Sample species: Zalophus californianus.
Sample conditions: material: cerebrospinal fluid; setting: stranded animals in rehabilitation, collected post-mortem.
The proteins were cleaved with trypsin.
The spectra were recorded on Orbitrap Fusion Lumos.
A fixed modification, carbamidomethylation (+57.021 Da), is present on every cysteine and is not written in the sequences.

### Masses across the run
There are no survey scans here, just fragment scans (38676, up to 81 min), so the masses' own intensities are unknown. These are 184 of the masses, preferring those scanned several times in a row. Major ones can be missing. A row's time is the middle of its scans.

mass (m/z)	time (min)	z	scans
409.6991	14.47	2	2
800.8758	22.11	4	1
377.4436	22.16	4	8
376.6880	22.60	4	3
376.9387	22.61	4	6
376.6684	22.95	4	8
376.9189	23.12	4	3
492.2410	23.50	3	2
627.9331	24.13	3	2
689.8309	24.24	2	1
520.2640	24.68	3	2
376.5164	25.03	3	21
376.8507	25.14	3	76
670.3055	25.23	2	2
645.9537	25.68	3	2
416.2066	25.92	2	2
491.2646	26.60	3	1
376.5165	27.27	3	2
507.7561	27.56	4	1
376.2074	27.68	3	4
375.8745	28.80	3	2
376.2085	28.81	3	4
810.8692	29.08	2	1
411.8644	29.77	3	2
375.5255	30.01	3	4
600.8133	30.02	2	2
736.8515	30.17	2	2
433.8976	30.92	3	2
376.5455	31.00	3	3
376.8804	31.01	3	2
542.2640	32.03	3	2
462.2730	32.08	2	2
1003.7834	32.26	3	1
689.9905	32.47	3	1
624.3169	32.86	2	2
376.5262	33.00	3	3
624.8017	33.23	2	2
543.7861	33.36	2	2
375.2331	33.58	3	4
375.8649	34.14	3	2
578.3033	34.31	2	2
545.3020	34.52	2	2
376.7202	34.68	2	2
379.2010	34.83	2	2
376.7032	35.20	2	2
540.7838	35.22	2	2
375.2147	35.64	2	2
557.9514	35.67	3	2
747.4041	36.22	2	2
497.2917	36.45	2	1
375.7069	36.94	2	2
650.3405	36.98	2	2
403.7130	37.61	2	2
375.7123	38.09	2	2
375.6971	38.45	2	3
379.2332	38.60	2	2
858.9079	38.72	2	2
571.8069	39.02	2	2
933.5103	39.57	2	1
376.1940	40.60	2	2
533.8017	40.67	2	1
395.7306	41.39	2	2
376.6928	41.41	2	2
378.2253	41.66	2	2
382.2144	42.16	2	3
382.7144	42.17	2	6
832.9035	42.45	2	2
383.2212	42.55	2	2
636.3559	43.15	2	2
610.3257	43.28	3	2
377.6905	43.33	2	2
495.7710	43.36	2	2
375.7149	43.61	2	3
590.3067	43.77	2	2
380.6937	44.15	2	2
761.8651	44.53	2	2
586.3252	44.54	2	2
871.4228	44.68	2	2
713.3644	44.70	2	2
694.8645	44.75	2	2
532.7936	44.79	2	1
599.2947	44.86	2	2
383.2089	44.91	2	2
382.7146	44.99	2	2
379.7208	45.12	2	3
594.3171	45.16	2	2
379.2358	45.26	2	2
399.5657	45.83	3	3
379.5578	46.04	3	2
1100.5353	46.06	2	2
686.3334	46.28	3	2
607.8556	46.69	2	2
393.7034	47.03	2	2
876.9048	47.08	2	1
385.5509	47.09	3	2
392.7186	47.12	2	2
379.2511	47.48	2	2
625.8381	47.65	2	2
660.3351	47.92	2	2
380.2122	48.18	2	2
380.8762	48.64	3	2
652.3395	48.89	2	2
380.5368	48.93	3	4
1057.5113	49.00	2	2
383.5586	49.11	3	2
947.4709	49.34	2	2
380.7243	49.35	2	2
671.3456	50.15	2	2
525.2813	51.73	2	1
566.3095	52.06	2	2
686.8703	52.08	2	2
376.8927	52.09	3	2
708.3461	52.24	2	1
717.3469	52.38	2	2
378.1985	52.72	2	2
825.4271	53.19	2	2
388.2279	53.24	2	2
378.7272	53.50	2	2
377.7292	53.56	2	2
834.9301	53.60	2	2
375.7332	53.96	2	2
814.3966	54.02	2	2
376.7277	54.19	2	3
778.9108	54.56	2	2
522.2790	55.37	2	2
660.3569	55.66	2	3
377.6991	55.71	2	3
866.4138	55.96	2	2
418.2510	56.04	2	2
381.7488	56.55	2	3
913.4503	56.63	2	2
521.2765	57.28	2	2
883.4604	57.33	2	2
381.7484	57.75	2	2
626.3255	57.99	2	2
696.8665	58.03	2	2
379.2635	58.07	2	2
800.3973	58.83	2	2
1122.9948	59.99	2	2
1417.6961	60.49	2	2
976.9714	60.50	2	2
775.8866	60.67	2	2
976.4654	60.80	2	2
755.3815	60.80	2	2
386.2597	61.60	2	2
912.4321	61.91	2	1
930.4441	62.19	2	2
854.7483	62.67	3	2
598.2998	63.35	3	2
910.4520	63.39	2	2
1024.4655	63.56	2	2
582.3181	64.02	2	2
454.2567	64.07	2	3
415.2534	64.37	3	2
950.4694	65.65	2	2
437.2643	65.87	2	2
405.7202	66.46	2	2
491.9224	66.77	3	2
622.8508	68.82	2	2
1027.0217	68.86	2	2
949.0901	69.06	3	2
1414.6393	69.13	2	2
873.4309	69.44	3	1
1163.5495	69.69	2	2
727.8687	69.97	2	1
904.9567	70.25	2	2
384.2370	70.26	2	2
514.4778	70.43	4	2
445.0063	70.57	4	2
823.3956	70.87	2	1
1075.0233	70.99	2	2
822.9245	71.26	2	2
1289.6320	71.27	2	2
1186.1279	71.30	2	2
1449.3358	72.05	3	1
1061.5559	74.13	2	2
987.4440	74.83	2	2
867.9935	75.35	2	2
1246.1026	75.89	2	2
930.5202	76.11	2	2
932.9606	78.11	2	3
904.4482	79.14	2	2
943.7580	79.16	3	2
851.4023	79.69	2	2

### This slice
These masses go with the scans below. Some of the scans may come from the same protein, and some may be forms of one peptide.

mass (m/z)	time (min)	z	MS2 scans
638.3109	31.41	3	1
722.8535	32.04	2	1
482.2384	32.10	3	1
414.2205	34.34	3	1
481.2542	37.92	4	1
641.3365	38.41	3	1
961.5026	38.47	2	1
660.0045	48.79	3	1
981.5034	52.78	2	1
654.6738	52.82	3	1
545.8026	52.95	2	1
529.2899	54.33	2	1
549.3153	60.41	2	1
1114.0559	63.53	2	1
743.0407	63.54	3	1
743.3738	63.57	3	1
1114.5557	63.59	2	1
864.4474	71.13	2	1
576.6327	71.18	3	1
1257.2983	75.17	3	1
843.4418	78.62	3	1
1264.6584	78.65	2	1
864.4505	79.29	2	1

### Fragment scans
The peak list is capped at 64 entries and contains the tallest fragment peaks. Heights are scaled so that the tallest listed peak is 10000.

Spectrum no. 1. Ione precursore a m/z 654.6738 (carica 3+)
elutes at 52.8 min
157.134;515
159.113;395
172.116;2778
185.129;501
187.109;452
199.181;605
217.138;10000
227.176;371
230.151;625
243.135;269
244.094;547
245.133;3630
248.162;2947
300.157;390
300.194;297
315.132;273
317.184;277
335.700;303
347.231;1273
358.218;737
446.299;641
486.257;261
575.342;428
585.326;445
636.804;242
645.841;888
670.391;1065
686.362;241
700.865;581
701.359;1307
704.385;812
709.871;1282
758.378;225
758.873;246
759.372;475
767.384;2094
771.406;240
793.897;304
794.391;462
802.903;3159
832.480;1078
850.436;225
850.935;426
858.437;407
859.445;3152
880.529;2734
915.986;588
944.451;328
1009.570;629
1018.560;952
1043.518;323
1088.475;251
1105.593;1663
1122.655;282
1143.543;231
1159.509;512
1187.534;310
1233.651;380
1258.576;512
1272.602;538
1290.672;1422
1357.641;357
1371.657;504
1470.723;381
Matched peaks: y2+ = 248.162, y3+ = 347.231, y4+ = 446.299, y5+ = 575.342, y6+ = 704.385, y7+ = 832.480, y8+ = 1018.560, y9+ = 1105.593, y10+ = 1233.651, y11+ = 1290.672, y11++ = 645.841, y12++ = 709.871, y13++ = 767.384, y14++ = 802.903, y15++ = 859.445, y16++ = 915.986, b2+ = 245.133, b3+ = 358.218, b9+ = 944.451, y2-H2O+ = 230.151, y12-H2O++ = 700.865, y12-NH3++ = 701.359, y13-H2O++ = 758.378, y14-H2O++ = 793.897, y14-NH3++ = 794.391, y15-H2O++ = 850.436, y15-NH3++ = 850.935, a2+ = 217.138, internal LA-CO = 157.134, internal LA = 185.129, internal LL-CO = 199.181, internal LL = 227.176, internal DQ = 244.094, internal LAD = 300.157, internal VVT = 300.194, internal ADQ = 315.132, internal KEEV = 486.257
Match: MLLADQGQSWKEEVVTK
Certainty: 99%
From: Glutathione S-transferase (LOC113914398, A0A6J2C040)

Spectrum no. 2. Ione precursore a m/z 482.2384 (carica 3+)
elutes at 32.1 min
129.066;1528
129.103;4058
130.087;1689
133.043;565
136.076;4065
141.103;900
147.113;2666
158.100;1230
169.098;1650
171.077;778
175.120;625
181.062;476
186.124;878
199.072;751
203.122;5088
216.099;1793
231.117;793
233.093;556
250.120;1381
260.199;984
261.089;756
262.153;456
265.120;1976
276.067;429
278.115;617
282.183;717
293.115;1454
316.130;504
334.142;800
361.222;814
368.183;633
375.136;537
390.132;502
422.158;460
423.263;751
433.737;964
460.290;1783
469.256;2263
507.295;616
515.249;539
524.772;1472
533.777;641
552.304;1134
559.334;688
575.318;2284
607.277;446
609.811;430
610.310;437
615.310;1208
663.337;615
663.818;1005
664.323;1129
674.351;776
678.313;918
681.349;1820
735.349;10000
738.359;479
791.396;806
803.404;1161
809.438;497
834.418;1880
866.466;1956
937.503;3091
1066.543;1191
Matched peaks: y1+ = 147.113, y2+ = 260.199, y3+ = 423.263, y4+ = 552.304, y5+ = 681.349, y6+ = 809.438, y7+ = 866.466, y7++ = 433.737, y8+ = 937.503, y8++ = 469.256, y9+ = 1066.543, y9++ = 533.777, y10++ = 615.310, b2+ = 216.099, y1-H2O+ = 129.103, y1-NH3+ = 130.087, y5-H2O+ = 663.337, y5-NH3+ = 664.323, y9-H2O++ = 524.772, y11-NH3++ = 663.818, b2-NH3+ = 199.072, internal EEY = 422.158, imm. Y = 136.076
Match: TNYEAGKEEYLK
Certainty: 99%
From: Glutathione S-transferase (LOC113914398, A0A6J2C040)

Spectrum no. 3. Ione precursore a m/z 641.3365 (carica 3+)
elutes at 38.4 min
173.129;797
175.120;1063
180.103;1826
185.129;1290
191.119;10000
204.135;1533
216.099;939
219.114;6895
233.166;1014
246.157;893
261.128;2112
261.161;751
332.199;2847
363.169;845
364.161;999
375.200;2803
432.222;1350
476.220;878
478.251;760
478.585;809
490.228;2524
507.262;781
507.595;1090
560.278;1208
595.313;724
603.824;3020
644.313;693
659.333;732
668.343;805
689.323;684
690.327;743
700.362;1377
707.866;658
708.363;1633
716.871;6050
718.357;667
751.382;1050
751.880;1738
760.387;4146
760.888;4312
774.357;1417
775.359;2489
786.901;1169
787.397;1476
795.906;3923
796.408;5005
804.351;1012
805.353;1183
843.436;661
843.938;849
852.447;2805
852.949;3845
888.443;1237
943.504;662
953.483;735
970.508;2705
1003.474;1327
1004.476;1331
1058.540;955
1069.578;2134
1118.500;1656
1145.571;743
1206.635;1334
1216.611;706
Matched peaks: y2+ = 204.135, y4+ = 375.200, y5+ = 490.228, y7+ = 700.362, y9+ = 970.508, y10+ = 1069.578, y11+ = 1206.635, y11++ = 603.824, y12++ = 668.343, y13++ = 716.871, y14++ = 760.387, y15++ = 795.906, y16++ = 852.447, b2+ = 219.114, b3+ = 332.199, b17++ = 888.443, y9-NH3+ = 953.483, y11-NH3++ = 595.313, y12-H2O++ = 659.333, y13-H2O++ = 707.866, y14-H2O++ = 751.382, y14-NH3++ = 751.880, y15-H2O++ = 786.901, y15-NH3++ = 787.397, y16-H2O++ = 843.436, y16-NH3++ = 843.938, a2+ = 191.119, internal LA = 185.129, internal FL-CO = 233.166, internal FL = 261.161, internal PEH = 364.161, y14++ M+1 = 760.888, y15++ M+1 = 796.408, y16++ M+1 = 852.949
Match: AFLASPEHVNRPIN[Deamidated]GNGK
Certainty: 98%
From: Glutathione S-transferase (LOC113914398, A0A6J2C040)

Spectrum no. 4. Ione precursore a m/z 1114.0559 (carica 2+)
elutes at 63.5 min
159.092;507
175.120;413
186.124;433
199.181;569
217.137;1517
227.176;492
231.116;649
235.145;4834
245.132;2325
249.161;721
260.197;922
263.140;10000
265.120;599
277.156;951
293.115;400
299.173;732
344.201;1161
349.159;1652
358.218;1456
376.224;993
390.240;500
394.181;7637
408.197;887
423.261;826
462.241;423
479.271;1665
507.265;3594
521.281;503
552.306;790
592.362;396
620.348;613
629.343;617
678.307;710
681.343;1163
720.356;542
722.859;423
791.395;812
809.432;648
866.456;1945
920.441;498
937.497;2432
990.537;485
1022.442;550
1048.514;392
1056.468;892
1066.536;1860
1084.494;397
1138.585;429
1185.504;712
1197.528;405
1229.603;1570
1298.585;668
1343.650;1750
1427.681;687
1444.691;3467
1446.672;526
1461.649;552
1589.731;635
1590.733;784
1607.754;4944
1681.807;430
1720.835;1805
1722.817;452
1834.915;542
Relative to scan 2, the neutral mass is about 782.40 Da heavier. Recurring here: that scan's y2+, y3+, y4+, y5+, y6+, y7+, y8+ and y9+.
Matched peaks: y2+ = 260.197, y3+ = 423.261, y4+ = 552.306, y5+ = 681.343, y6+ = 809.432, y7+ = 866.456, y8+ = 937.497, y9+ = 1066.536, y10+ = 1229.603, y11+ = 1343.650, y12+ = 1444.691, y12++ = 722.859, y13+ = 1607.754, y14+ = 1720.835, b2+ = 263.140, b3+ = 394.181, b4+ = 507.265, b5+ = 620.348, y9-H2O+ = 1048.514, y12-NH3+ = 1427.681, y13-H2O+ = 1589.731, y13-NH3+ = 1590.733, b2-H2O+ = 245.132, a2+ = 235.145, a4+ = 479.271, internal GK = 186.124, internal LI-CO = 199.181, internal LI = 227.176, internal VM = 231.116, internal IY-CO = 249.161, internal YT = 265.120, internal IY = 277.156, internal YE = 293.115, internal VML = 344.201, internal MLI = 358.218, internal LIY = 390.240, internal MLIY = 521.281
Match: YVMLIYTNYEAGKEEYLK
Certainty: 99%
From: Glutathione S-transferase (LOC113914398, A0A6J2C040)

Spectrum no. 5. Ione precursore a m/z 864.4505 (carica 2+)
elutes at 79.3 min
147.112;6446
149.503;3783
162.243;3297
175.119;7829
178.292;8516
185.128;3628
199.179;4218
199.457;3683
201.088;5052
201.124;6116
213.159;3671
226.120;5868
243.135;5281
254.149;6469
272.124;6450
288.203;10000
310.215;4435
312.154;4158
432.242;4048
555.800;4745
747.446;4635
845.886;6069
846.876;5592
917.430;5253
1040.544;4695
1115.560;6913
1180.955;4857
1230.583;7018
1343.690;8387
Matched peaks: y1+ = 175.119, y2+ = 288.203, y8+ = 917.430, y10+ = 1115.560, y11+ = 1230.583, y12+ = 1343.690, b2+ = 201.088, b3+ = 272.124, b10+ = 1040.544
Match: EAALLDVVNDGVEDLR
Certainty: 99%
From: Glutathione S-transferase (LOC113914398, A0A6J2C040)

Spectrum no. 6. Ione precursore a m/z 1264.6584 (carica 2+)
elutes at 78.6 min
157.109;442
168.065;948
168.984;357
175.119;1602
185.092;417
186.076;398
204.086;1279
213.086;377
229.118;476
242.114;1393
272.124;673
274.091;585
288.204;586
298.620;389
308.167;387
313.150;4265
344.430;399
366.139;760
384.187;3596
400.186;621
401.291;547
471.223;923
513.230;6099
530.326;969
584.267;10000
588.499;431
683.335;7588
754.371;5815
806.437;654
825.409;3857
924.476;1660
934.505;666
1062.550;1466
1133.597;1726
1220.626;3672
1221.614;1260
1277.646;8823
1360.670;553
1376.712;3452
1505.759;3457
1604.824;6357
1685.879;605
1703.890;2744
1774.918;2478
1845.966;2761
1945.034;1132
Matched peaks: y1+ = 175.119, y2+ = 288.204, y3+ = 401.291, y4+ = 530.326, y6+ = 806.437, y7+ = 934.505, y8+ = 1062.550, y9+ = 1133.597, y10+ = 1220.626, y11+ = 1277.646, y12+ = 1376.712, y13+ = 1505.759, y14+ = 1604.824, y15+ = 1703.890, y16+ = 1774.918, y17+ = 1845.966, y18+ = 1945.034, b2+ = 185.092, b3+ = 242.114, b4+ = 313.150, b5+ = 384.187, b6+ = 513.230, b7+ = 584.267, b8+ = 683.335, b9+ = 754.371, b10+ = 825.409, b11+ = 924.476, y1-H2O+ = 157.109, y15-H2O+ = 1685.879, internal VE = 229.118, internal AAE = 272.124
Match: [Acetyl]-AAGAAEAVAAVVEVGSAQQFEELLR
Certainty: 99%
From: Glutaredoxin-3 (LOC113909610, A0A6P9FKQ8)

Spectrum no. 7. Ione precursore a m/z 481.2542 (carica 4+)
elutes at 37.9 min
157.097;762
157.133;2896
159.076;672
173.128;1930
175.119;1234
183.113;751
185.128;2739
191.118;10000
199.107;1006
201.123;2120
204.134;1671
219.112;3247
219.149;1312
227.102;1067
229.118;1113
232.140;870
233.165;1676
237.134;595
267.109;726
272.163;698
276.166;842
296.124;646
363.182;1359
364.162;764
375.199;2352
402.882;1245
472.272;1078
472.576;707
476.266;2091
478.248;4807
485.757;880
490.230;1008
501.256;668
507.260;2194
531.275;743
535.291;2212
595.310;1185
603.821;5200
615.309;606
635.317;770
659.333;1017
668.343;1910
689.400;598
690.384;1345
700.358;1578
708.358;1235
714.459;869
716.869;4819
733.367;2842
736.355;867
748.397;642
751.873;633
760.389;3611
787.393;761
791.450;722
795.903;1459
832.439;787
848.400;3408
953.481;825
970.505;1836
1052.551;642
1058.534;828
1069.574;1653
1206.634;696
The same neutral mass as scan 3, in a different charge state and at about the same time. The peaks in common include that scan's y9+, y10+, y11+, y11++, y12++, y13++, y14++ and y15++.
Matched peaks: y2+ = 204.134, y4+ = 375.199, y5+ = 490.230, y7+ = 700.358, y9+ = 970.505, y9++ = 485.757, y10+ = 1069.574, y10++ = 535.291, y11+ = 1206.634, y11++ = 603.821, y11+++ = 402.882, y12++ = 668.343, y13++ = 716.869, y13+++ = 478.248, y14++ = 760.389, y14+++ = 507.260, y15++ = 795.903, b2+ = 219.112, y9-NH3+ = 953.481, y10-NH3+ = 1052.551, y11-NH3++ = 595.310, y12-H2O++ = 659.333, y13-NH3++ = 708.358, y14-NH3++ = 751.873, y15-NH3++ = 787.393, a2+ = 191.118, internal LA-CO = 157.133, internal AS = 159.076, internal LA = 185.128, internal PE-CO = 199.107, internal IN[Deamidated]-CO = 201.123, internal PE = 227.102, internal IN[Deamidated] = 229.118, internal HV = 237.134, internal EH = 267.109, internal LAS = 272.163, internal PEH = 364.162
Match: AFLASPEHVNRPIN[Deamidated]GNGK
Certainty: 95%
From: Glutathione S-transferase (LOC113914398, A0A6J2C040)

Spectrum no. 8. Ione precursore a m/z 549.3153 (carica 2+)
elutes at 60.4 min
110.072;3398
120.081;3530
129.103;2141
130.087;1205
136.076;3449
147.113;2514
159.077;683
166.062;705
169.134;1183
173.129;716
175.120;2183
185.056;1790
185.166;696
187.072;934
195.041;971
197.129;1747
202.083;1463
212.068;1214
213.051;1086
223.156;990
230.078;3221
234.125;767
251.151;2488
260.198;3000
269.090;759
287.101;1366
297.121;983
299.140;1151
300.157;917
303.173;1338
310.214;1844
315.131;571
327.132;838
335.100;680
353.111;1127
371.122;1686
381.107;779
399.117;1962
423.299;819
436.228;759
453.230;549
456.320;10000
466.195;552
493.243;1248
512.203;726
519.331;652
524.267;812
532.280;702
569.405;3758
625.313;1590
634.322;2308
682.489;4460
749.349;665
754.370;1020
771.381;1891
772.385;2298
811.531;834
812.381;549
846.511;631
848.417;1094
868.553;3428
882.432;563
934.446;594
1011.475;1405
Matched peaks: y1+ = 147.113, y2+ = 260.198, y4+ = 456.320, y5+ = 569.405, y6+ = 682.489, y7+ = 811.531, y8+ = 868.553, b2+ = 230.078, b3+ = 287.101, y1-H2O+ = 129.103, y1-NH3+ = 130.087, b2-H2O+ = 212.068, b2-NH3+ = 213.051, b3-H2O+ = 269.090, b4-NH3+ = 399.117, b5-NH3+ = 512.203, a2+ = 202.083, internal GE-CO = 159.077, internal PV-CO = 169.134, internal GE = 187.072, internal PV = 197.129, internal GEL = 300.157, internal LPV = 310.214, internal LLPV = 423.299
Match: DNGELLPVLK
Certainty: 99%
From: Glutaredoxin-3 (LOC113909610, A0A6P9FKQ8)

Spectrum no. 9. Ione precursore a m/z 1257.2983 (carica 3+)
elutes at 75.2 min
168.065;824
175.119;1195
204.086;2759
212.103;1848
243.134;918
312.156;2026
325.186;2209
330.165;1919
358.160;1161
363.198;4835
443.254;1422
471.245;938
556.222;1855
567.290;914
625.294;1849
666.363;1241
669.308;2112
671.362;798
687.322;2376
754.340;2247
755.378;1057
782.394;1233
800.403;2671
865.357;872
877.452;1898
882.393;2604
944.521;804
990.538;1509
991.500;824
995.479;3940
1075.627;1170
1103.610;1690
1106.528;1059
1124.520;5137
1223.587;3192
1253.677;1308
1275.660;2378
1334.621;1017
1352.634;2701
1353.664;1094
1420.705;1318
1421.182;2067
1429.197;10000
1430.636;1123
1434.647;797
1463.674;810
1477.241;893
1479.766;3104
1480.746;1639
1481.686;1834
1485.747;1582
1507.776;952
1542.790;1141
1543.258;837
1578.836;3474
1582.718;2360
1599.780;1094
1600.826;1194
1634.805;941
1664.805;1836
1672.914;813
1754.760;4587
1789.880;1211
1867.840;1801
Matched peaks: y1+ = 175.119, y3+ = 363.198, y5+ = 625.294, y6+ = 754.340, y7+ = 882.393, y8+ = 995.479, y9+ = 1124.520, y10+ = 1223.587, y11+ = 1352.634, y12+ = 1481.686, y13+ = 1582.718, y15+ = 1754.760, y16+ = 1867.840, y25++ = 1429.197, y26++ = 1485.747, y28++ = 1599.780, b3+ = 330.165, b4+ = 443.254, b6+ = 687.322, b7+ = 800.403, b11+ = 1253.677, b13+ = 1479.766, b14+ = 1578.836, y7-NH3+ = 865.357, y11-H2O+ = 1334.621, y12-H2O+ = 1463.674, y26-NH3++ = 1477.241, b3-H2O+ = 312.156, b6-H2O+ = 669.308, b7-H2O+ = 782.394, b32-NH3++ = 1789.880, internal PN = 212.103, internal EL = 243.134, internal PNI = 325.186, internal LED = 358.160, internal LEDL = 471.245, internal PSRPE = 567.290
Match: LSELEDLLPSRPEVPNIIGDTEEVELQEFDSTR
Certainty: 99%
From: DnaJ homolog subfamily A member 2 (DNAJA2, A0A6P9FIL4)

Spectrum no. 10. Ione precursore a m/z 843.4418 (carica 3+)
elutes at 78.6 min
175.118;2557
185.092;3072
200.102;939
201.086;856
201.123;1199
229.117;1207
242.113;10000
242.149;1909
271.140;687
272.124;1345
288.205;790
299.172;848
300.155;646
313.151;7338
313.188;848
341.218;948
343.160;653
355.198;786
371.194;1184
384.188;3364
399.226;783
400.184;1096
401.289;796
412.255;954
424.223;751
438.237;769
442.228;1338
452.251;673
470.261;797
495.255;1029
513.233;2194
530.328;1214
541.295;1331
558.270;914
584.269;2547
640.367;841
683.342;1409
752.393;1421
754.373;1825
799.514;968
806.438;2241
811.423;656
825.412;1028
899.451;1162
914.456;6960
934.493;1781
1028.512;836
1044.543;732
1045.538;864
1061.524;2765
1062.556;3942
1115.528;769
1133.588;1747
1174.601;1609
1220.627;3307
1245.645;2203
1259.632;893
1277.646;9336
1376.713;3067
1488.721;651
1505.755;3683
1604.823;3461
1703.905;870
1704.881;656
Same neutral mass as scan 6, at another charge and at about the same time. The peaks in common include scan 6's y8+, y9+, y10+, y11+, y12+, y13+, y14+ and y15+.
Matched peaks: y1+ = 175.118, y2+ = 288.205, y3+ = 401.289, y4+ = 530.328, y6+ = 806.438, y7+ = 934.493, y8+ = 1062.556, y9+ = 1133.588, y10+ = 1220.627, y11+ = 1277.646, y12+ = 1376.713, y13+ = 1505.755, y14+ = 1604.823, y15+ = 1703.905, b2+ = 185.092, b3+ = 242.113, b4+ = 313.151, b5+ = 384.188, b6+ = 513.233, b7+ = 584.269, b8+ = 683.342, b9+ = 754.373, b10+ = 825.412, y8-H2O+ = 1044.543, y8-NH3+ = 1045.538, y11-H2O+ = 1259.632, y13-NH3+ = 1488.721, internal AQ = 200.102, internal AE = 201.086, internal VE-CO = 201.123, internal VE = 229.117, internal AVA = 242.149, internal AGAA = 271.140, internal AAE = 272.124, internal EAV = 300.155, internal AVAA = 313.188, internal VAAV = 341.218, internal AAEA = 343.160, internal AEAV = 371.194, internal AVVE = 399.226
Match: [Acetyl]-AAGAAEAVAAVVEVGSAQQFEELLR
Certainty: 99%
From: Glutaredoxin-3 (LOC113909610, A0A6P9FKQ8)

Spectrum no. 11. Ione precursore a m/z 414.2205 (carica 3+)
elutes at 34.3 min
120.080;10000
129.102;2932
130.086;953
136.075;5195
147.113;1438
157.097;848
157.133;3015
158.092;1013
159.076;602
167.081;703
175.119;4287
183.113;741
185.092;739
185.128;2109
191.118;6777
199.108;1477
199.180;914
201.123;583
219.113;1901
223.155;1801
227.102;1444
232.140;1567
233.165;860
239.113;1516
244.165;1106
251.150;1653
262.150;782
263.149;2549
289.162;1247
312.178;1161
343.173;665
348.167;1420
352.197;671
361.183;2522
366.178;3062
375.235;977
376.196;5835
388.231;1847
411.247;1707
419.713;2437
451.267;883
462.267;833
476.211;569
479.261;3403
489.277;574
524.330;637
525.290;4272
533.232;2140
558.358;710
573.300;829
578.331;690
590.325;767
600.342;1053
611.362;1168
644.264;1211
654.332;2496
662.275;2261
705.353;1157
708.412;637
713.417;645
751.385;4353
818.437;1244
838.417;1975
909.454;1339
Relative to scan 3, the neutral mass is about 681.35 Da lighter. The peaks in common include scan 3's b2+. Shifted by that mass, divided by the ion's charge: scan 3's y9+ to 289.162 (y2+ here), y10+ to 388.231 (y3+ here), y11+ to 525.290 (y4+ here), y11++ to 263.149 (y4++ here), y13++ to 376.196 (y6++ here).
Matched peaks: y1+ = 175.119, y2+ = 289.162, y3+ = 388.231, y4+ = 525.290, y4++ = 263.149, y5+ = 654.332, y6+ = 751.385, y6++ = 376.196, y7+ = 838.417, y7++ = 419.713, y8+ = 909.454, b2+ = 219.113, y1-NH3+ = 158.092, a2+ = 191.118, internal SP-CO = 157.097, internal LA-CO = 157.133, internal AS = 159.076, internal SP-H2O = 167.081, internal SP = 185.092, internal LA = 185.128, internal PE-CO = 199.108, internal PE = 227.102, internal EHV-H2O = 348.167, internal EHV = 366.178, imm. F = 120.080
Match: AFLASPEHVNR
Certainty: 99%
From: Glutathione S-transferase (LOC113914398, A0A6J2C040)

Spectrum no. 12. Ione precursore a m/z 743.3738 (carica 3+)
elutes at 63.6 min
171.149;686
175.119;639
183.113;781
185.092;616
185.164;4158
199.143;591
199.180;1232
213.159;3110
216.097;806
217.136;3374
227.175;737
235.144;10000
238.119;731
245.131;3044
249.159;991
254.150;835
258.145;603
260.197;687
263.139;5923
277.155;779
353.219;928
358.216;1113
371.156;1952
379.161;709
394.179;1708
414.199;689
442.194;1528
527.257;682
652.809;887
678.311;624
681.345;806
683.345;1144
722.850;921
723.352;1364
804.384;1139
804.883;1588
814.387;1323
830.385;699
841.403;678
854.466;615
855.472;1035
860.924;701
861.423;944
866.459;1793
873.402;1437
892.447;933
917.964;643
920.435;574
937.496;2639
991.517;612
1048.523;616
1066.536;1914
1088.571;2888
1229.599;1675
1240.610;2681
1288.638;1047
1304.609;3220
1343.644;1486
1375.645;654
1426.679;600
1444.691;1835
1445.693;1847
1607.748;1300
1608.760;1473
Matched peaks: y2+ = 260.197, y5+ = 681.345, y7+ = 866.459, y8+ = 937.496, y9+ = 1066.536, y10+ = 1229.599, y11+ = 1343.644, y12+ = 1444.691, y12++ = 722.850, y13+ = 1607.748, y13++ = 804.384, y14++ = 860.924, b2+ = 263.139, b3+ = 394.179, y9-H2O+ = 1048.523, y12-H2O+ = 1426.679, b2-H2O+ = 245.131, a2+ = 235.144, internal LI-CO = 199.180, internal TN = 216.097, internal LI = 227.175, internal IY-CO = 249.159, internal KE = 258.145, internal IY = 277.155, internal MLI = 358.216, internal YTN = 379.161, y12++ M+1 = 723.352, y13++ M+1 = 804.883, y14++ M+1 = 861.423, y12+ M+1 = 1445.693, y13+ M+1 = 1608.760
Match: YVMLIYTNYEAGKEEYLK isolated at M+1
Certainty: 99%
From: Glutathione S-transferase (LOC113914398, A0A6J2C040)

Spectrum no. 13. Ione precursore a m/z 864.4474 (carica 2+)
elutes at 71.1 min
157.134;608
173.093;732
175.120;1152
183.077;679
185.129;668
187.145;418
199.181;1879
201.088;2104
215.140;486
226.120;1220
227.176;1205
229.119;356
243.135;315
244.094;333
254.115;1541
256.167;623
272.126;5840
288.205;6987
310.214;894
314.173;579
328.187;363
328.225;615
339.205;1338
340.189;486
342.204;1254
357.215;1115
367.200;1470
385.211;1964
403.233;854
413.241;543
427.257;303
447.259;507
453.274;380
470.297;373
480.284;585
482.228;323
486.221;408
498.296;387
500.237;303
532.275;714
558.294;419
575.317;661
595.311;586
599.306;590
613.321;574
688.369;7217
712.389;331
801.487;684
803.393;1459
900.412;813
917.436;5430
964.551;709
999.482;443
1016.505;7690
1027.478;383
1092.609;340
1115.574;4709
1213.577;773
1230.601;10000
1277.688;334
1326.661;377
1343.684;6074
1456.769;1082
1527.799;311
The same precursor as scan 5, but 8 min earlier. The peaks in common include scan 5's b2+, b3+, y1+, y2+, y8+, y10+, y11+ and y12+.
Matched peaks: y1+ = 175.120, y2+ = 288.205, y3+ = 403.233, y4+ = 532.275, y6+ = 688.369, y7+ = 803.393, y8+ = 917.436, y9+ = 1016.505, y10+ = 1115.574, y10++ = 558.294, y11+ = 1230.601, y12+ = 1343.684, y13+ = 1456.769, y14+ = 1527.799, b2+ = 201.088, b3+ = 272.126, b4+ = 385.211, b5+ = 498.296, b6+ = 613.321, b7+ = 712.389, y8-NH3+ = 900.412, y9-NH3+ = 999.482, y9-NH3++ = 500.237, y11-NH3+ = 1213.577, y12-NH3+ = 1326.661, b2-H2O+ = 183.077, b3-H2O+ = 254.115, b4-H2O+ = 367.200, b5-H2O+ = 480.284, b6-H2O+ = 595.311, a2+ = 173.093, a4+ = 357.215, a5+ = 470.297, internal AL-CO = 157.134, internal AL = 185.129, internal LD = 229.119, internal AAL = 256.167, internal DVV = 314.173, internal LDV = 328.187, internal LLD = 342.204, internal ALLD = 413.241, internal LDVV = 427.257
Match: EAALLDVVNDGVEDLR
Certainty: 99%
From: Glutathione S-transferase (LOC113914398, A0A6J2C040)
Likely co-fragmented peptide: IITITGTQDQIQNAQYLLQNSVK, 3+, precursor 863.80. Ions: b2+ = 227.176, b3+ = 328.225, y4+ = 447.259, y5+ = 575.317, y7+ = 801.487, y8+ = 964.551, y9+ = 1092.609, y11+ = 1277.688

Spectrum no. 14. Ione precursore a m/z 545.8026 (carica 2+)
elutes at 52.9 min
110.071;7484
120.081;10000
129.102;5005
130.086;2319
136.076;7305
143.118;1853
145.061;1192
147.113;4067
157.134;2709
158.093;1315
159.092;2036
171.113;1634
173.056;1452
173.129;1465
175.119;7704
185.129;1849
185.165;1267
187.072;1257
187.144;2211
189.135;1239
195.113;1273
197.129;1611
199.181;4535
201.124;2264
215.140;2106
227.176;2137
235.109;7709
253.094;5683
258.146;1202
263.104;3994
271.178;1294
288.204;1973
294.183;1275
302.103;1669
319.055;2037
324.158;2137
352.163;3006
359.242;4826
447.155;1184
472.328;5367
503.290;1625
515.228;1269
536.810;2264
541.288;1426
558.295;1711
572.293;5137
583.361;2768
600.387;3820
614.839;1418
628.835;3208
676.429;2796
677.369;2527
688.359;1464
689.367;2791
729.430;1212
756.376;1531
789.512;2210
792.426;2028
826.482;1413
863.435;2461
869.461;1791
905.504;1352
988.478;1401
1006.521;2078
Matched peaks: y1+ = 147.113, y6+ = 676.429, y7+ = 789.512, b2+ = 173.056, b3+ = 302.103, y1-H2O+ = 129.102, y1-NH3+ = 130.086, a2+ = 145.061
Match: DGELTLTTLK
Certainty: 90%
From: A-kinase anchor protein 2 isoform X1 (PALM2AKAP2, A0A6J2ER40)

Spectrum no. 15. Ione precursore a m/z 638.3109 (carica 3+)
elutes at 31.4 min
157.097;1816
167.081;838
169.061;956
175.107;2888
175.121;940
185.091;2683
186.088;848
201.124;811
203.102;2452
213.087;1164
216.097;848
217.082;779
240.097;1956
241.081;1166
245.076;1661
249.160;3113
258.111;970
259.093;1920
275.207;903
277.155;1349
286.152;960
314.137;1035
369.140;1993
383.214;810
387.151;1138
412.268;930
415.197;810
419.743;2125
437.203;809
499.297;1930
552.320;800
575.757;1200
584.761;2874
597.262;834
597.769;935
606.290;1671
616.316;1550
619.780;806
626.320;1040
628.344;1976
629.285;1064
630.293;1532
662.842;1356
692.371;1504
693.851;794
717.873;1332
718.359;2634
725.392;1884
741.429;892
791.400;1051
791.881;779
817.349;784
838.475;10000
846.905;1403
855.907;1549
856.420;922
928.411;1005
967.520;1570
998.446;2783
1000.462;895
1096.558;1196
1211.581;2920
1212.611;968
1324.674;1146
Matched peaks: y2+ = 275.207, y3+ = 412.268, y4+ = 499.297, y5+ = 628.344, y6+ = 741.429, y7+ = 838.475, y7++ = 419.743, y8+ = 967.520, y9+ = 1096.558, y10+ = 1211.581, y10++ = 606.290, y11+ = 1324.674, y11++ = 662.842, y13++ = 791.400, y14++ = 855.907, b2+ = 203.102, b7+ = 817.349, y12-H2O++ = 717.873, y12-NH3++ = 718.359, y14-H2O++ = 846.905, b2-H2O+ = 185.091, b3-H2O+ = 314.137, a2+ = 175.107, internal ES = 217.082, internal EE-H2O = 241.081, internal DE = 245.076, internal EE = 259.093, internal EEQ-H2O = 369.140, internal EEQ = 387.151, internal PLESHK = 692.371
Match: TTEEQLDEEPLESHKK
Certainty: 99%
From: A-kinase anchor protein 2 isoform X1 (PALM2AKAP2, A0A6J2ER40)

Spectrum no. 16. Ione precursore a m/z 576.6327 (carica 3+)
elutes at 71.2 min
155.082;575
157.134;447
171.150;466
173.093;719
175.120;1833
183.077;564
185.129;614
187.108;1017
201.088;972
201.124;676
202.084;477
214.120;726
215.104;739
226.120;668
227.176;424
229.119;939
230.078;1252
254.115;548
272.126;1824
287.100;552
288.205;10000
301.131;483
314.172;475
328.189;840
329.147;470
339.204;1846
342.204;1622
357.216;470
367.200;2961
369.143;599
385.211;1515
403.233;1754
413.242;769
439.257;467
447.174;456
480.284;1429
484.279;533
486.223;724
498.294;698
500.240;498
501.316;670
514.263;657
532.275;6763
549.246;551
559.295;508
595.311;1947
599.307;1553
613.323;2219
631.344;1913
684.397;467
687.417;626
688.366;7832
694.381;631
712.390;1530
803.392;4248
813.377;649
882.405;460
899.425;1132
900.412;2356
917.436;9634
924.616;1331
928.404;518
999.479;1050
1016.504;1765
Same neutral mass as scan 13, in a different charge state and at about the same time. Recurring here: scan 13's y1+, y2+, y3+, y4+, y6+, y7+, y8+ and y9+.
Matched peaks: y1+ = 175.120, y2+ = 288.205, y3+ = 403.233, y4+ = 532.275, y5+ = 631.344, y6+ = 688.366, y7+ = 803.392, y8+ = 917.436, y9+ = 1016.504, b2+ = 201.088, b3+ = 272.126, b4+ = 385.211, b5+ = 498.294, b6+ = 613.323, b7+ = 712.390, y4-H2O+ = 514.263, y8-H2O+ = 899.425, y8-NH3+ = 900.412, y9-NH3+ = 999.479, y9-NH3++ = 500.240, b2-H2O+ = 183.077, b3-H2O+ = 254.115, b4-H2O+ = 367.200, b5-H2O+ = 480.284, b6-H2O+ = 595.311, b7-H2O+ = 694.381, a2+ = 173.093, a4+ = 357.216, a7+ = 684.397, internal AL-CO = 157.134, internal AL = 185.129, internal DV-CO = 187.108, internal LD-CO = 201.124, internal ND-CO = 202.084, internal VN = 214.120, internal DV = 215.104, internal LL = 227.176, internal LD = 229.119, internal ND = 230.078, internal NDG = 287.100, internal DVV = 314.172, internal LDV = 328.189, internal VND = 329.147, internal LLD = 342.204, internal ALLD = 413.242
Match: EAALLDVVNDGVEDLR
Certainty: 99%
From: Glutathione S-transferase (LOC113914398, A0A6J2C040)

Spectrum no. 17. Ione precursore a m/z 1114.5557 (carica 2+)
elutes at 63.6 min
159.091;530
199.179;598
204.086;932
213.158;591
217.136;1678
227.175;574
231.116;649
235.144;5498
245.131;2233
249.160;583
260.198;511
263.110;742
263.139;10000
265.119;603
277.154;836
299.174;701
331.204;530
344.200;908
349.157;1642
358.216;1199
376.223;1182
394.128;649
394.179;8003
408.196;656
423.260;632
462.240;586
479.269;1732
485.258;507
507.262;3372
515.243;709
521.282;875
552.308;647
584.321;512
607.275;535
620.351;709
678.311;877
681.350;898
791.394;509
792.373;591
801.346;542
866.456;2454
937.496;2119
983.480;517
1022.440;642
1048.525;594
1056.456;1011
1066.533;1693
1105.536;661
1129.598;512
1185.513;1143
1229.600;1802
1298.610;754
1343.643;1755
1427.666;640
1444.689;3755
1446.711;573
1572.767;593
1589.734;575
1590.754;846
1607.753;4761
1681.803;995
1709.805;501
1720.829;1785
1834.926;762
Matched peaks: y2+ = 260.198, y3+ = 423.260, y4+ = 552.308, y5+ = 681.350, y7+ = 866.456, y8+ = 937.496, y9+ = 1066.533, y10+ = 1229.600, y11+ = 1343.643, y12+ = 1444.689, y13+ = 1607.753, y14+ = 1720.829, b2+ = 263.139, b3+ = 394.179, b4+ = 507.262, b5+ = 620.351, y9-H2O+ = 1048.525, y12-NH3+ = 1427.666, y13-H2O+ = 1589.734, y13-NH3+ = 1590.754, b2-H2O+ = 245.131, a2+ = 235.144, a4+ = 479.269, parent-NH3++ = 1105.536, internal LI-CO = 199.179, internal LI = 227.175, internal VM = 231.116, internal IY-CO = 249.160, internal YT = 265.119, internal IY = 277.154, internal VML = 344.200, internal MLI = 358.216
Match: YVMLIYTNYEAGKEEYLK isolated at M+1
Certainty: 99%
From: Glutathione S-transferase (LOC113914398, A0A6J2C040)

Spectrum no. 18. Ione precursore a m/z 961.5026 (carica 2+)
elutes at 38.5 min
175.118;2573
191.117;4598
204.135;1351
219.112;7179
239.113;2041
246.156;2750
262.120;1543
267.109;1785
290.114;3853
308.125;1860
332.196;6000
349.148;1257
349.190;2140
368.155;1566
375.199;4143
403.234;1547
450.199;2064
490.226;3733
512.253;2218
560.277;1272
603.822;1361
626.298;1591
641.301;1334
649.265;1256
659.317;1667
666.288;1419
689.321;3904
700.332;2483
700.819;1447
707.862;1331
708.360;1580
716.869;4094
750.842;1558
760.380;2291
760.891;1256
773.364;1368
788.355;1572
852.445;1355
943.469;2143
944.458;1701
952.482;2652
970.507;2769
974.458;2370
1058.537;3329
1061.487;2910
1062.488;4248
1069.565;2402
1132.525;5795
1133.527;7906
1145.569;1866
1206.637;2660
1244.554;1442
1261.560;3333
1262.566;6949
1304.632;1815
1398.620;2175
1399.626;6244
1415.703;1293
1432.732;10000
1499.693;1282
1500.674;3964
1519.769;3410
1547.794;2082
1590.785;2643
Same neutral mass as scan 7, at another charge. Shared peaks include scan 7's y4+, y5+, y9+, y10+, y11+, y11++, y13++ and y14++.
Matched peaks: y2+ = 204.135, y4+ = 375.199, y5+ = 490.226, y9+ = 970.507, y10+ = 1069.565, y11+ = 1206.637, y11++ = 603.822, y13+ = 1432.732, y13++ = 716.869, y14+ = 1519.769, y14++ = 760.380, y15+ = 1590.785, y16++ = 852.445, b2+ = 219.112, b3+ = 332.196, b4+ = 403.234, b9+ = 952.482, b14+ = 1547.794, y13-NH3+ = 1415.703, y13-H2O++ = 707.862, y13-NH3++ = 708.360, a2+ = 191.117
Match: AFLASPEHVNRPIN[Deamidated]GNGK
Certainty: 99%
From: Glutathione S-transferase (LOC113914398, A0A6J2C040)

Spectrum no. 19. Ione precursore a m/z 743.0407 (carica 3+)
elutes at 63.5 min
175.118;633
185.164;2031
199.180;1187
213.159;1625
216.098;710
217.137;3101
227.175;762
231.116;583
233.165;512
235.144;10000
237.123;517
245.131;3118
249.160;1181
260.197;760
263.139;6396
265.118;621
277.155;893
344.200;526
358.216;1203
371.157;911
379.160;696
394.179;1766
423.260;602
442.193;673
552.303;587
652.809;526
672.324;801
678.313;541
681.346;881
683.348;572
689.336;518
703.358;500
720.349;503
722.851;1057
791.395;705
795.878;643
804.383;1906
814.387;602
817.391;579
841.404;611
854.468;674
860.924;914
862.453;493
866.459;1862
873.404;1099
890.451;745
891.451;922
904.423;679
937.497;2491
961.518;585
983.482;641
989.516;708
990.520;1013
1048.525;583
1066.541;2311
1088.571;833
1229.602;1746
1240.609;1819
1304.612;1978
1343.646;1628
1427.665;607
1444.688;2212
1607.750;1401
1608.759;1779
Same neutral mass as scan 4, at another charge and at about the same time. The peaks in common include scan 4's y7+, y8+, y9+, y10+, y11+, y12+, y12++ and y13+.
Matched peaks: y2+ = 260.197, y3+ = 423.260, y4+ = 552.303, y5+ = 681.346, y7+ = 866.459, y8+ = 937.497, y9+ = 1066.541, y10+ = 1229.602, y11+ = 1343.646, y11++ = 672.324, y12+ = 1444.688, y12++ = 722.851, y13+ = 1607.750, y13++ = 804.383, y14++ = 860.924, b2+ = 263.139, b3+ = 394.179, y9-H2O+ = 1048.525, y12-NH3+ = 1427.665, b2-H2O+ = 245.131, a2+ = 235.144, internal LI-CO = 199.180, internal TN = 216.098, internal LI = 227.175, internal VM = 231.116, internal YT-CO = 237.123, internal IY-CO = 249.160, internal YT = 265.118, internal IY = 277.155, internal VML = 344.200, internal MLI = 358.216, internal YTN = 379.160, y13+ M+1 = 1608.759
Match: YVMLIYTNYEAGKEEYLK
Certainty: 99%
From: Glutathione S-transferase (LOC113914398, A0A6J2C040)

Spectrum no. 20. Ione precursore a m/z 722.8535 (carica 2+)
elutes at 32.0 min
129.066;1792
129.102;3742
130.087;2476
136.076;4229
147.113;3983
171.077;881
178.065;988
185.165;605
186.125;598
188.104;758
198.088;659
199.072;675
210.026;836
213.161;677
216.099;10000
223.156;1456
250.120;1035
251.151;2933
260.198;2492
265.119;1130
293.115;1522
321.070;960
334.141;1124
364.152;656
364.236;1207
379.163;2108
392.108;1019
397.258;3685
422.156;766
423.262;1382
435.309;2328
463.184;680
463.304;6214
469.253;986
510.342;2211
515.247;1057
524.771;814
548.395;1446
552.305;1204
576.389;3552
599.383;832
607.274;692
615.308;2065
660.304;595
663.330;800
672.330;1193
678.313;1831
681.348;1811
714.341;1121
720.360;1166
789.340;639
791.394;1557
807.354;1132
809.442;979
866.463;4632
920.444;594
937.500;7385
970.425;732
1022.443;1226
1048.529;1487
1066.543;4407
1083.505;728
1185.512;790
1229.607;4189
The same neutral mass as scan 2, at another charge and at about the same time. Shared peaks include scan 2's y4+, y5+, y6+, y7+, y8+, y8++, y9+ and y10++.
Matched peaks: y1+ = 147.113, y2+ = 260.198, y3+ = 423.262, y4+ = 552.305, y5+ = 681.348, y6+ = 809.442, y7+ = 866.463, y8+ = 937.500, y8++ = 469.253, y9+ = 1066.543, y10+ = 1229.607, y10++ = 615.308, y11++ = 672.330, b2+ = 216.099, b3+ = 379.163, b9+ = 1022.443, b10+ = 1185.512, y1-H2O+ = 129.102, y1-NH3+ = 130.087, y5-H2O+ = 663.330, y9-H2O+ = 1048.529, y9-H2O++ = 524.771, b2-H2O+ = 198.088, b2-NH3+ = 199.072, a2+ = 188.104, parent-NH3++ = 714.341, internal AG = 129.066, internal GK = 186.125, internal YE-CO = 265.119, internal YE = 293.115, internal YEA = 364.152, internal EEY = 422.156, imm. Y = 136.076
Match: TNYEAGKEEYLK
Certainty: 99%
From: Glutathione S-transferase (LOC113914398, A0A6J2C040)

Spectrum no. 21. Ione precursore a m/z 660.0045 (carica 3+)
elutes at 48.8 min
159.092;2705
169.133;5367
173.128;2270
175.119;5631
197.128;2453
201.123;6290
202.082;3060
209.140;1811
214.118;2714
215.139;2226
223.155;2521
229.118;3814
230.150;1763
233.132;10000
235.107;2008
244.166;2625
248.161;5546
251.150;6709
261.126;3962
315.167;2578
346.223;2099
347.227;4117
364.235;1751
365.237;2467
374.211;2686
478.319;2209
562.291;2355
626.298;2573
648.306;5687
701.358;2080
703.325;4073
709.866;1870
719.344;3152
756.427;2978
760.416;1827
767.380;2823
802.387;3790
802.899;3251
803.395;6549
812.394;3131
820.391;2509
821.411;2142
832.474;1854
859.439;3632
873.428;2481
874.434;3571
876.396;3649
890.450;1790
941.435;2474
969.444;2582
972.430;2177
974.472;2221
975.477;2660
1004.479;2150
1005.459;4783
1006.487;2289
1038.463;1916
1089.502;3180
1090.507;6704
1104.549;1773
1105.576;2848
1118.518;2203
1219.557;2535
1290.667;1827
Compared with scan 1, this peptide measures about 15.99 Da heavier. Recurring here: scan 1's y2+, y3+, y7+, y11+, y12++, y13++, y14++ and y15++. Shifted by that mass: that scan's b2+ to 261.126, b3+ to 374.211.
Matched peaks: y2+ = 248.161, y3+ = 347.227, y7+ = 832.474, y11+ = 1290.667, y12++ = 709.866, y13++ = 767.380, y14++ = 802.899, y15++ = 859.439, b2+ = 261.126, b3+ = 374.211, y2-H2O+ = 230.150, y4-NH3++ = 215.139, y12-NH3++ = 701.358, b2-CH4SO+ = 197.128, a2+ = 233.132, imm. W = 159.092
Match: M[Oxidation]LLADQGQSWKEEVVTK
Certainty: 99%
From: Glutathione S-transferase (LOC113914398, A0A6J2C040)

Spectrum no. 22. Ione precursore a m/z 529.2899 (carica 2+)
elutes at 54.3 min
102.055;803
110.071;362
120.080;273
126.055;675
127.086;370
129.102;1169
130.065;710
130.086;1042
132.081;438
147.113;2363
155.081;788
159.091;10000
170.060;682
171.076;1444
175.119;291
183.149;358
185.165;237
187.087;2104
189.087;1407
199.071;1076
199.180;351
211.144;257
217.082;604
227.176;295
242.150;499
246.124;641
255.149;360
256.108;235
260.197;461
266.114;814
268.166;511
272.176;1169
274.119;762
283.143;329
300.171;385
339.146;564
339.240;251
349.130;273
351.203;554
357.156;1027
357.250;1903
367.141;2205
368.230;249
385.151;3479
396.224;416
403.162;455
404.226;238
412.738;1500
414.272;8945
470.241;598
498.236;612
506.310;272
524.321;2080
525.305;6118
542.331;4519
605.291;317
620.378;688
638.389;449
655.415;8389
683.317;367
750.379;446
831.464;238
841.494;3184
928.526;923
Matched peaks: y1+ = 147.113, y2+ = 260.197, y3+ = 357.250, y4+ = 414.272, y5+ = 542.331, y6+ = 655.415, y7+ = 841.494, y8+ = 928.526, b2+ = 217.082, b3+ = 403.162, y1-H2O+ = 129.102, y1-NH3+ = 130.086, y3-H2O+ = 339.240, y5-NH3+ = 525.305, y6-NH3+ = 638.389, y7-NH3++ = 412.738, b2-H2O+ = 199.071, b3-H2O+ = 385.151, b4-H2O+ = 498.236, b6-H2O+ = 683.317, a1+ = 102.055, a2+ = 189.087, internal GP-CO = 127.086, internal GP = 155.081, internal PL-CO = 183.149, internal PL = 211.144, internal LQ = 242.150, internal SW-CO = 246.124, internal SW-H2O = 256.108, internal GPL = 268.166, internal WL-CO = 272.176, internal SW = 274.119, internal QGP = 283.143, internal WL = 300.171, internal LQGP = 396.224, imm. W = 159.091
Match: ESWLQGPLK
Certainty: 99%
From: Glutathione S-transferase (LOC113914398, A0A6J2C040)

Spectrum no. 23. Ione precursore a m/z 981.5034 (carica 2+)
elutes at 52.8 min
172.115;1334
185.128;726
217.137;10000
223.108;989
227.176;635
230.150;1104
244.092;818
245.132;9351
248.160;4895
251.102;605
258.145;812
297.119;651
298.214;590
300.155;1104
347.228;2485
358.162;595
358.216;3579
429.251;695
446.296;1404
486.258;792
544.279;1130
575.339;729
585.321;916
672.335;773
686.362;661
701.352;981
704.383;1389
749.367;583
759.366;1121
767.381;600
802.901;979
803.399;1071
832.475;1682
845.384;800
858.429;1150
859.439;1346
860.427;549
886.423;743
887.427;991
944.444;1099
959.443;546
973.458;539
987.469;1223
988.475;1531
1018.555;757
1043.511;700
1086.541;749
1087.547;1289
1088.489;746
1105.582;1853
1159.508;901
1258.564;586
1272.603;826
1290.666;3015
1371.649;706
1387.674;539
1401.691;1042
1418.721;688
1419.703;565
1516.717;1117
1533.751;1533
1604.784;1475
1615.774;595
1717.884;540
The same neutral mass as scan 1, at another charge and at about the same time. The peaks in common include scan 1's y6+, y7+, y8+, y9+, y11+, y13++, y14++ and y15++.
Matched peaks: y2+ = 248.160, y3+ = 347.228, y4+ = 446.296, y5+ = 575.339, y6+ = 704.383, y7+ = 832.475, y8+ = 1018.555, y9+ = 1105.582, y11+ = 1290.666, y12+ = 1418.721, y13+ = 1533.751, y13++ = 767.381, y14+ = 1604.784, y14++ = 802.901, y15+ = 1717.884, y15++ = 859.439, b2+ = 245.132, b3+ = 358.216, b4+ = 429.251, b5+ = 544.279, b6+ = 672.335, b9+ = 944.444, b12+ = 1387.674, b13+ = 1516.717, b14+ = 1615.774, y2-H2O+ = 230.150, y6-H2O+ = 686.362, y12-NH3+ = 1401.691, y12-NH3++ = 701.352, a2+ = 217.137, internal LA = 185.128, internal LL = 227.176, internal DQ = 244.092, internal KE = 258.145, internal LLA = 298.214, internal LAD = 300.155, internal EEV = 358.162, internal KEEV = 486.258, y14++ M+1 = 803.399
Match: MLLADQGQSWKEEVVTK
Certainty: 99%
From: Glutathione S-transferase (LOC113914398, A0A6J2C040)

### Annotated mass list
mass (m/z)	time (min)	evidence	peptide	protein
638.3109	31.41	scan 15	TTEEQLDEEPLESHKK	PALM2AKAP2
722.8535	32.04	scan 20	TNYEAGKEEYLK	Glutathione S-transferase (A0A6J2C040)
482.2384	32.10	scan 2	TNYEAGKEEYLK	Glutathione S-transferase (A0A6J2C040)
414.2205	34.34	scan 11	AFLASPEHVNR	Glutathione S-transferase (A0A6J2C040)
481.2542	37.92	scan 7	AFLASPEHVNRPIN[Deamidated]GNGK	Glutathione S-transferase (A0A6J2C040)
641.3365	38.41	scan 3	AFLASPEHVNRPIN[Deamidated]GNGK	Glutathione S-transferase (A0A6J2C040)
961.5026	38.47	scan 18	AFLASPEHVNRPIN[Deamidated]GNGK	Glutathione S-transferase (A0A6J2C040)
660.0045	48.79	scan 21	M[Oxidation]LLADQGQSWKEEVVTK	Glutathione S-transferase (A0A6J2C040)
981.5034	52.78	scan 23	MLLADQGQSWKEEVVTK	Glutathione S-transferase (A0A6J2C040)
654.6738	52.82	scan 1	MLLADQGQSWKEEVVTK	Glutathione S-transferase (A0A6J2C040)
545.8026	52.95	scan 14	DGELTLTTLK	PALM2AKAP2
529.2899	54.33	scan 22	ESWLQGPLK	Glutathione S-transferase (A0A6J2C040)
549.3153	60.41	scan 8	DNGELLPVLK	Glutaredoxin-3 (A0A6P9FKQ8)
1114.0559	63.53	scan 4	YVMLIYTNYEAGKEEYLK	Glutathione S-transferase (A0A6J2C040)
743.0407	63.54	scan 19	YVMLIYTNYEAGKEEYLK	Glutathione S-transferase (A0A6J2C040)
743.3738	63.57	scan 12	YVMLIYTNYEAGKEEYLK isolated at M+1	Glutathione S-transferase (A0A6J2C040)
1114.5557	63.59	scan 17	YVMLIYTNYEAGKEEYLK isolated at M+1	Glutathione S-transferase (A0A6J2C040)
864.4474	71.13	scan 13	EAALLDVVNDGVEDLR	Glutathione S-transferase (A0A6J2C040)
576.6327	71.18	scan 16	EAALLDVVNDGVEDLR	Glutathione S-transferase (A0A6J2C040)
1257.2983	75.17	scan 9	LSELEDLLPSRPEVPNIIGDTEEVELQEFDSTR	DNAJA2
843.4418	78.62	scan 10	[Acetyl]-AAGAAEAVAAVVEVGSAQQFEELLR	Glutaredoxin-3 (A0A6P9FKQ8)
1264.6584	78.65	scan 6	[Acetyl]-AAGAAEAVAAVVEVGSAQQFEELLR	Glutaredoxin-3 (A0A6P9FKQ8)
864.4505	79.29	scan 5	EAALLDVVNDGVEDLR	Glutathione S-transferase (A0A6J2C040)

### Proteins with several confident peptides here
- Scans 1, 2, 3, 4, 5, 7, 11, 12, 13, 16, 17, 18, 19, 20, 21, 22 and 23: 7 peptides of Glutathione S-transferase (LOC113914398, A0A6J2C040). These scans cover residues 20-45, 86-101, 104-121 and 192-209 of its 210 residues.
- Scans 6, 8 and 10: 2 peptides of Glutaredoxin-3 (LOC113909610, A0A6P9FKQ8). These scans cover residues 2-26 and 322-331 of its 334 residues.
- Scans 14 and 15: 2 peptides of A-kinase anchor protein 2 isoform X1 (PALM2AKAP2, A0A6J2ER40). These scans cover residues 628-637 and 712-727 of its 1368 residues.